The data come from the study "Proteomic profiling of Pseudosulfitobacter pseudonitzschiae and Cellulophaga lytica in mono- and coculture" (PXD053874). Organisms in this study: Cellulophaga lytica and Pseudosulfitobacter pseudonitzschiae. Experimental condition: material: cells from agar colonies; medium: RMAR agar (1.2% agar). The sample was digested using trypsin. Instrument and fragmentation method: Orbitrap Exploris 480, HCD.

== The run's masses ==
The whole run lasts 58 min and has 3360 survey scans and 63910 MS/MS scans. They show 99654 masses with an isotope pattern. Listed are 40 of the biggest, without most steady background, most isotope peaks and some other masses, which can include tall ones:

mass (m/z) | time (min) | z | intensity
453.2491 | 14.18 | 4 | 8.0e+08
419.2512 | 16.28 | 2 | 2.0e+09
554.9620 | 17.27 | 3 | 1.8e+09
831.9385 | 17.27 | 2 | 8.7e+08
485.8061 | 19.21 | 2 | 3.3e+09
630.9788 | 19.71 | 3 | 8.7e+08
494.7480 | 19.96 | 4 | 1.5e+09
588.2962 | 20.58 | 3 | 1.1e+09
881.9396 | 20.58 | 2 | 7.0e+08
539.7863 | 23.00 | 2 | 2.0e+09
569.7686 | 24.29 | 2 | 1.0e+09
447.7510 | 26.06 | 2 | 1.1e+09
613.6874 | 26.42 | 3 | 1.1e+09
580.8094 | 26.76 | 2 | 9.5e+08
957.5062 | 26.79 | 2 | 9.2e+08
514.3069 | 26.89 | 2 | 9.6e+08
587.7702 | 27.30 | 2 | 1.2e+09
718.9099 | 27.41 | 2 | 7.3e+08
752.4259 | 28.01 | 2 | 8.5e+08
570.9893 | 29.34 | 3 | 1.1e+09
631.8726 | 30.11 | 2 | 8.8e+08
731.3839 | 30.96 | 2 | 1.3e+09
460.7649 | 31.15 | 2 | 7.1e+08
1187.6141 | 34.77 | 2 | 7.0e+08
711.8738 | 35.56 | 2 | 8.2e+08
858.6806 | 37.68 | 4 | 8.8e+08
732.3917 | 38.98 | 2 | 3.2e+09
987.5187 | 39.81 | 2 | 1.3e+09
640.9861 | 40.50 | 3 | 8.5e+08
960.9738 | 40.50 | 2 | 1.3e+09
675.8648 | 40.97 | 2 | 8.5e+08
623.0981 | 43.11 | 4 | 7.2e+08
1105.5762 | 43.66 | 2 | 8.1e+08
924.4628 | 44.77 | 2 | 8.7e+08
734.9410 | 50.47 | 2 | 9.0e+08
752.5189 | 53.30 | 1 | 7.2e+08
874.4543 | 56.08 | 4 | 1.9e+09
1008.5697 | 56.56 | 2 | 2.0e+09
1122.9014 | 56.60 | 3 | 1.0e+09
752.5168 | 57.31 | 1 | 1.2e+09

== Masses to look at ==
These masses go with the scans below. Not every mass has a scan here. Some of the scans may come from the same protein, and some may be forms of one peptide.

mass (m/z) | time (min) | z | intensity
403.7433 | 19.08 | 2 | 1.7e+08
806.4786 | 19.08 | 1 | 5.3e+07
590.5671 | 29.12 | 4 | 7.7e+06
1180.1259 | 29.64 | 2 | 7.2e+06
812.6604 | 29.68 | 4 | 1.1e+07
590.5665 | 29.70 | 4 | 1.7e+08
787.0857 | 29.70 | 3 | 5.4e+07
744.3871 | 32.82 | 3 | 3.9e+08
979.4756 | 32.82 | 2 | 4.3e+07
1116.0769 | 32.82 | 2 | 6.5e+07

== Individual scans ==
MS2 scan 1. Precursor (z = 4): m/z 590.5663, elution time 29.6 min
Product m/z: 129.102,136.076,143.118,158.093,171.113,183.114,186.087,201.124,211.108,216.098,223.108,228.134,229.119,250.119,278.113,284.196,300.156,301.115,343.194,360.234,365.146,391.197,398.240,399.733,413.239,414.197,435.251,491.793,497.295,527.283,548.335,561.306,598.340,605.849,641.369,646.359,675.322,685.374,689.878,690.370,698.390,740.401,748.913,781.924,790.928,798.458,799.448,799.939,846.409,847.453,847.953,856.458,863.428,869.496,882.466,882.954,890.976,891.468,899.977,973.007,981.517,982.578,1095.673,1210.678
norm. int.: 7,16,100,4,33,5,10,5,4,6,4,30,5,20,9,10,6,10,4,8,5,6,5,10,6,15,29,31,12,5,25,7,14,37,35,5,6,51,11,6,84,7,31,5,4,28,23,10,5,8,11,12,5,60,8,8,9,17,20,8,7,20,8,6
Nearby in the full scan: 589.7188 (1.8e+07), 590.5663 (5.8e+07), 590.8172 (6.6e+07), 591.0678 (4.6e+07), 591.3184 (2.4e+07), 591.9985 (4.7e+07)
Matches: {"GILNYSNTTNADLIAISTHGRK": "confident"}
Annotated peaks:
143.12,a2
698.39,y13^2
869.50,y8
685.37,y6
605.85,y11^2
641.37,y12^2
171.11,b2
748.91,y14^2
491.79,y9^2
228.13,int(LN)
435.25,y8^2
798.46,y7
548.34,y10^2
982.58,y9
899.98,y17^2
250.12,int(NY-CO)
891.47,y17-NH3^2
136.08,Imm-Y
414.20,int(NADL)
598.34,y5
856.46,y16^2
497.30,y4
847.95,y16-NH3^2
689.88,y13-NH3^2
284.20,b3
399.73,y7^2
186.09,int(NA)
301.12,int(NAD)
278.11,int(NY)
890.98,y17-H2O^2
1095.67,y10
360.23,y3
847.45,y16-H2O^2
740.40,y14-NH3^2
129.10,y1-H2O
981.52,y18^2
561.31,b5
300.16,int(ADL)
391.20,int(LNY)
413.24,int(ADLI)
1210.68,y11
216.10,int(NT)
201.12,int(IS)
229.12,int(DL)
365.15,int(NYS)
398.24,b4
863.43,b8
183.11,int(IS-H2O)
846.41,b8-NH3
343.19,y6^2
790.93,y15-NH3^2
158.09,int(NA-CO)

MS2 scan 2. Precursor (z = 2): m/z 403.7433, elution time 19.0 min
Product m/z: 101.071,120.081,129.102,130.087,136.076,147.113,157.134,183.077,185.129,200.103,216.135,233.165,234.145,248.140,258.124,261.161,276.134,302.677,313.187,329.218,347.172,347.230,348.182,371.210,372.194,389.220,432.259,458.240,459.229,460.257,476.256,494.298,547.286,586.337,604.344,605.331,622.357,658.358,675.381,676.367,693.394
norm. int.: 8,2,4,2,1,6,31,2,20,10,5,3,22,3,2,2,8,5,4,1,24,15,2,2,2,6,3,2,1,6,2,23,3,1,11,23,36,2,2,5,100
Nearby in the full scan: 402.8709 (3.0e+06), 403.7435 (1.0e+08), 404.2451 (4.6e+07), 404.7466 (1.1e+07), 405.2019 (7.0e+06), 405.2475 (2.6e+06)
Matches: {"IAQFISK": "confident"}
Annotated peaks:
693.39,y6
622.36,y5
157.13,a2
347.17,int(AQF)
605.33,y5-NH3
494.30,y4
234.15,y2
185.13,b2
347.23,y3
604.34,y5-H2O
200.10,int(AQ)
101.07,Imm-Q
276.13,int(QF)
389.22,int(QFI)
147.11,y1
460.26,b4
302.68,y5-H2O^2
216.14,y2-H2O
676.37,y6-NH3
129.10,y1-H2O
313.19,b3
432.26,a4
233.17,int(FI-CO)
248.14,int(QF-CO)
130.09,y1-NH3
261.16,int(FI)
675.38,y6-H2O
120.08,Imm-F
329.22,y3-H2O

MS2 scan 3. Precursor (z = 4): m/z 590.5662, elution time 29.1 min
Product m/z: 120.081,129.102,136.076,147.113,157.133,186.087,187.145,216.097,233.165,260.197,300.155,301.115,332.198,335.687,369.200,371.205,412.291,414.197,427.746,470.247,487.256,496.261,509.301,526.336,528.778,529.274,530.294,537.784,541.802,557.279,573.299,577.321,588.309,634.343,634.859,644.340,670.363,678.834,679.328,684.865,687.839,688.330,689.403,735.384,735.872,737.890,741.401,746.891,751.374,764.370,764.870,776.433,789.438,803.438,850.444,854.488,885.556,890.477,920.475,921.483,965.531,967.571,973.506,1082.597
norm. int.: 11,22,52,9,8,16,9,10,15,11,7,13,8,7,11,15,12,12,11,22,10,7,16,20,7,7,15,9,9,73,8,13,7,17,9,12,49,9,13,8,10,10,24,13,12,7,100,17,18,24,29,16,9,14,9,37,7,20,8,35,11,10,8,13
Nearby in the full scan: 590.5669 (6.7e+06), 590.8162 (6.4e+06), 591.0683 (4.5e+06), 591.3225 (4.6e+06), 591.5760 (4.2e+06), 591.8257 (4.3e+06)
Matches: {"KGILNYSNTTNADLIAISTHGR": "confident"}
Annotated peaks:
741.40,y7
557.28,y5
136.08,Imm-Y
670.36,y6
854.49,y8
689.40,b6
470.25,y4
526.34,b5
890.48,b8
634.34,y12^2
186.09,int(NA)
776.43,b7
371.21,y7^2
301.12,int(NAD)
577.32,y11^2
1082.60,y10
735.38,y14^2
414.20,int(NADL)
412.29,b4
427.75,y8^2
369.20,y3
967.57,y9
688.33,b13-NH3^2
487.26,b9-H2O^2
216.10,int(NT)
687.84,b13-H2O^2
541.80,y10^2
537.78,b10-H2O^2
684.87,y13^2
973.51,b9-H2O
300.16,int(ADL)
496.26,b9^2
335.69,y6^2

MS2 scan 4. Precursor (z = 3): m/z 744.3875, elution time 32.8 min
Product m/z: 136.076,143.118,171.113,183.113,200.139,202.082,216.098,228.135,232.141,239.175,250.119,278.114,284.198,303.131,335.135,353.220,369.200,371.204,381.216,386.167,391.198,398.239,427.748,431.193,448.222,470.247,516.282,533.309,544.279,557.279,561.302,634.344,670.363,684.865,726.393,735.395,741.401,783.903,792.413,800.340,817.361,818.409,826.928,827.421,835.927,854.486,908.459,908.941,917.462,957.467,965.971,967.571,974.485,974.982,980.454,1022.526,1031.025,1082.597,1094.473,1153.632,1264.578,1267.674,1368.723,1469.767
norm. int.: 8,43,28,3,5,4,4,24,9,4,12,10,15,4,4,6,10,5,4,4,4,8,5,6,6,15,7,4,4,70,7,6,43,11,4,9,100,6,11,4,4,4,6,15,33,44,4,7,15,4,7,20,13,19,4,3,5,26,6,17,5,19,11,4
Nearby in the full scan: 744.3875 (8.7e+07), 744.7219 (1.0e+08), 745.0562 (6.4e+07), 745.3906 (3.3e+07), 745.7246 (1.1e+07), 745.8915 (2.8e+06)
Relative to scan 3, this peptide measures about 128.10 Da lighter. Shared peaks include scan 3's y7^2, y8, y8^2, y9, y10, y12^2, y13^2 and y14^2. Shifted by that mass: that scan's b4 to 284.20 (b3 here), b5 to 398.24 (b4 here), b6 to 561.30 (b5 here).
Matches: {"GILNYSNTTNADLIAISTHGR": "confident"}
Annotated peaks:
741.40,y7
557.28,y5
854.49,y8
143.12,a2
670.36,y6
835.93,y16^2
171.11,b2
1082.60,y10
228.14,int(LN)
967.57,y9
1267.67,y12
974.98,y18^2 13C
1153.63,y11
917.46,y17^2
470.25,y4
827.42,y16-NH3^2
284.20,b3
974.49,y18^2
250.12,int(NY-CO)
792.41,y15^2
684.87,y13^2
1368.72,y13
278.11,int(NY)
369.20,y3
735.40,y14^2
232.14,y2
136.08,Imm-Y
398.24,b4
965.97,y18-NH3^2
561.30,b5
908.94,y17-NH3^2
634.34,y12^2
783.90,y15-NH3^2
826.93,y16-H2O^2
371.20,y7^2
427.75,y8^2
200.14,int(LN-CO)
1031.03,y19^2
1264.58,b12
533.31,a5
391.20,int(LNY)
216.10,int(NT)
544.28,b5-NH3
908.46,y17-H2O^2
303.13,int(SNT)
381.22,b4-NH3
1469.77,y14
202.08,int(SN)

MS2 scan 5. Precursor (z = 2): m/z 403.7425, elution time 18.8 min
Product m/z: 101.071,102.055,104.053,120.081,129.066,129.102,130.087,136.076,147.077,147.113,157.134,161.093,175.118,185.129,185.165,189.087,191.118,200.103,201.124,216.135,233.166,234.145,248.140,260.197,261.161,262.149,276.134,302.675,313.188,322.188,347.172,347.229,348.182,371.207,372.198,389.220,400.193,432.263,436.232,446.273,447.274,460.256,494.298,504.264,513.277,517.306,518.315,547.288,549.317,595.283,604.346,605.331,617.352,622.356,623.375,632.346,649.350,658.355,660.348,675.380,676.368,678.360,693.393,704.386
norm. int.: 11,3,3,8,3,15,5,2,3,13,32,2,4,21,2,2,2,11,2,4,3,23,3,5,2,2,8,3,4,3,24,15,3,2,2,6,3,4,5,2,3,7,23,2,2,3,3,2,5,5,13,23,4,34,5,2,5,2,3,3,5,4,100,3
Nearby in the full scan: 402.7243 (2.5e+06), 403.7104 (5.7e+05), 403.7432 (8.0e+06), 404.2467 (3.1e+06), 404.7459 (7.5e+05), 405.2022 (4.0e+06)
The same precursor as scan 2 and at about the same time. The peaks in common include scan 2's b3, b4, y1, y2, y3, y4, y5 and y6.
Matches: {"IAQFISK": "confident"}
Annotated peaks:
693.39,y6
622.36,y5
157.13,a2
347.17,int(AQF)
605.33,y5-NH3
234.15,y2
494.30,y4
185.13,b2
129.10,y1-H2O
347.23,y3
147.11,y1
604.35,y5-H2O
101.07,Imm-Q
200.10,int(AQ)
120.08,Imm-F
276.13,int(QF)
460.26,b4
389.22,int(QFI)
130.09,y1-NH3
676.37,y6-NH3
313.19,b3
216.14,y2-H2O
432.26,a4
302.68,y5-H2O^2
233.17,int(FI-CO)
248.14,int(QF-CO)
675.38,y6-H2O
261.16,int(FI)
201.12,int(IS)

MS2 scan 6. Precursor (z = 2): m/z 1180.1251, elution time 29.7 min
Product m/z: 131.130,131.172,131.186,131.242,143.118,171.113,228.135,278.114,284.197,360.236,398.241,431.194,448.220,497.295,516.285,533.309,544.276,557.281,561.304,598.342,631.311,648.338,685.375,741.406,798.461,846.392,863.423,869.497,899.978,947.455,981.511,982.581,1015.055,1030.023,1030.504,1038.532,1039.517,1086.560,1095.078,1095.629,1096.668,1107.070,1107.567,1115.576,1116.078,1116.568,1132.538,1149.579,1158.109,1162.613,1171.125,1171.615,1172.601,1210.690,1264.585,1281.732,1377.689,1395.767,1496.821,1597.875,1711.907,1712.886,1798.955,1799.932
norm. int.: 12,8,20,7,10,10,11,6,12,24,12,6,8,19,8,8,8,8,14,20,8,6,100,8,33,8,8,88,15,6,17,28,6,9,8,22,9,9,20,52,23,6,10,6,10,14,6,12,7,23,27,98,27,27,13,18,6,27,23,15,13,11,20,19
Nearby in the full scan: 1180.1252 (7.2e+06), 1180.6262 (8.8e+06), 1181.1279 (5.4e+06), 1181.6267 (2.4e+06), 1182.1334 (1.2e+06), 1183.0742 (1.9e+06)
The same neutral mass as scan 1, in a different charge state and at about the same time. The peaks in common include scan 1's y5, y6, y7, y8, y9, y11, y17^2 and y18^2.
Matches: {"GILNYSNTTNADLIAISTHGRK": "confident"}
Annotated peaks:
685.38,y6
1171.62,precursor-NH3^2
869.50,y8
798.46,y7
982.58,y9
1171.13,precursor-H2O^2
1210.69,y11
1395.77,y13
360.24,y3
1496.82,y14
1038.53,y19^2
598.34,y5
1798.96,y17
1095.08,y20^2
497.30,y4
1281.73,y12
981.51,y18^2
899.98,y17^2
1597.88,y15
561.30,b5
1711.91,y16
1264.59,b12
284.20,b3
398.24,b4
228.14,int(LN)
1107.57,b21^2 13C
171.11,b2
143.12,a2
1086.56,y20-NH3^2
1030.02,y19-NH3^2
533.31,a5
863.42,b8
846.39,b8-NH3
631.31,b6-NH3
544.28,b5-NH3
278.11,int(NY)
648.34,b6
1132.54,b11-NH3
1107.07,b21^2
947.46,b9-NH3

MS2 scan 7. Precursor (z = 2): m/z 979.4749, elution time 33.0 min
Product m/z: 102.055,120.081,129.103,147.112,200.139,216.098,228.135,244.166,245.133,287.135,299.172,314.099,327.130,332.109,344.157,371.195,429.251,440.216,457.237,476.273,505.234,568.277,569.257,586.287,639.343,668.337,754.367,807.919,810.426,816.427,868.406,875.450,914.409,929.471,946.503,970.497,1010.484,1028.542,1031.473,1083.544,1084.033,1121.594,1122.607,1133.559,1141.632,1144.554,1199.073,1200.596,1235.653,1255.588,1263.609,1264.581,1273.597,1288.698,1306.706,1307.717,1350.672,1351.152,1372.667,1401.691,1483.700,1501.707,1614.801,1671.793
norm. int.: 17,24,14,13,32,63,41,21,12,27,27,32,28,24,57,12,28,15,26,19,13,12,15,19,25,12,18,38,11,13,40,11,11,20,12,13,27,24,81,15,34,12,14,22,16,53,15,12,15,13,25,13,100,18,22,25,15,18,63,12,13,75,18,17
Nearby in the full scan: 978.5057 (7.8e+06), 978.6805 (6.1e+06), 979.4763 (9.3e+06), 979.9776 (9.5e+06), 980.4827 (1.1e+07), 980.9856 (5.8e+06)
Matches: {"TNAGIEVEIYNDYTVEK": "confident"}
Annotated peaks:
1273.60,y10
1031.47,y8
1501.71,y12
1372.67,y11
216.10,b2
344.16,b4
1144.55,y9
868.41,y7
327.13,b4-NH3
287.14,b3
457.24,b5
639.34,y5
476.27,y4
586.29,b6
1614.80,y13
754.37,y6
102.06,Imm-E
440.22,b5-NH3
569.26,b6-NH3
129.10,y1-H2O
1483.70,y12-H2O
1255.59,y10-H2O
147.11,y1
568.28,b6-H2O
371.20,int(AGIE)

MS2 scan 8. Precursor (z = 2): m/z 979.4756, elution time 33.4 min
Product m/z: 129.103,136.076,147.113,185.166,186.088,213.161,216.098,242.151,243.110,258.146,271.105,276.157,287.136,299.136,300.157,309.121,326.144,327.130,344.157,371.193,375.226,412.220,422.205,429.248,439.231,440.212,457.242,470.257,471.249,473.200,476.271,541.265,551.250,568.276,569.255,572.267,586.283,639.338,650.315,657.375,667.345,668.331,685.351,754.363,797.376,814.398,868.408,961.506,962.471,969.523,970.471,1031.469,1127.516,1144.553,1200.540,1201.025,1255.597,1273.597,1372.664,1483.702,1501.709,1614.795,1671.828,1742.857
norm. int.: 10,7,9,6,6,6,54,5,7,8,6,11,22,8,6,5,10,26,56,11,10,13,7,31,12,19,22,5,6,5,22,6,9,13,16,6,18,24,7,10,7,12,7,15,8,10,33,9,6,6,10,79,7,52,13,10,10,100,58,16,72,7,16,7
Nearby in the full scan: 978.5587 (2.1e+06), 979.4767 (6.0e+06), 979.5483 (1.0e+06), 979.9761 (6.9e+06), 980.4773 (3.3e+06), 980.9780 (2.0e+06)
Same precursor as scan 7 and at about the same time. Shared peaks include scan 7's y6, y7, y8, y9, y10, y11, y12 and y13.
Matches: {"TNAGIEVEIYNDYTVEK": "confident"}
Annotated peaks:
1273.60,y10
1031.47,y8
1501.71,y12
1372.66,y11
344.16,b4
216.10,b2
1144.55,y9
868.41,y7
429.25,a5
327.13,b4-NH3
639.34,y5
476.27,y4
287.14,b3
457.24,b5
440.21,b5-NH3
586.28,b6
1671.83,y14
1483.70,y12-H2O
569.26,b6-NH3
754.36,y6
568.28,b6-H2O
439.23,b5-H2O
668.33,b7-NH3
371.19,int(AGIE)
276.16,y2
326.14,b4-H2O
129.10,y1-H2O
814.40,b8
970.47,precursor-H2O^2
1255.60,y10-H2O
375.23,y3
147.11,y1
258.15,y2-H2O
797.38,b8-NH3
685.35,b7
243.11,int(NAG)
1127.52,y9-NH3
667.35,b7-H2O
1614.80,y13
1742.86,y15
136.08,Imm-Y
471.25,int(IEVE)
300.16,int(GIE)
186.09,int(NA)
242.15,int(AGI)

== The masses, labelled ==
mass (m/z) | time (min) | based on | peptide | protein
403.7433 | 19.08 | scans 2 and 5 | IAQFISK | UspA domain-containing protein (F0RFQ8)
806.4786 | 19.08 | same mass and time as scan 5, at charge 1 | IAQFISK | UspA domain-containing protein (F0RFQ8)
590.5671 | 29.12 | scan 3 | KGILNYSNTTNADLIAISTHGR | UspA domain-containing protein (F0RFQ8)
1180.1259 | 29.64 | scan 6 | GILNYSNTTNADLIAISTHGRK | UspA domain-containing protein (F0RFQ8)
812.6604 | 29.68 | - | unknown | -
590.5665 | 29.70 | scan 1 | GILNYSNTTNADLIAISTHGRK | UspA domain-containing protein (F0RFQ8)
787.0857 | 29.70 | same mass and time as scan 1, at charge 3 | GILNYSNTTNADLIAISTHGRK | UspA domain-containing protein (F0RFQ8)
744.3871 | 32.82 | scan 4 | GILNYSNTTNADLIAISTHGR | UspA domain-containing protein (F0RFQ8)
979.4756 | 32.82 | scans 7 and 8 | TNAGIEVEIYNDYTVEK | UspA domain-containing protein (F0RFQ8)
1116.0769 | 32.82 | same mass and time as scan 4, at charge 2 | GILNYSNTTNADLIAISTHGR | UspA domain-containing protein (F0RFQ8)

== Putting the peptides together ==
- Scans 1, 2, 3, 4, 5, 6, 7 and 8: 5 peptides of UspA domain-containing protein (Celly_2212, F0RFQ8). These scans cover residues 200-245 of its 272 residues.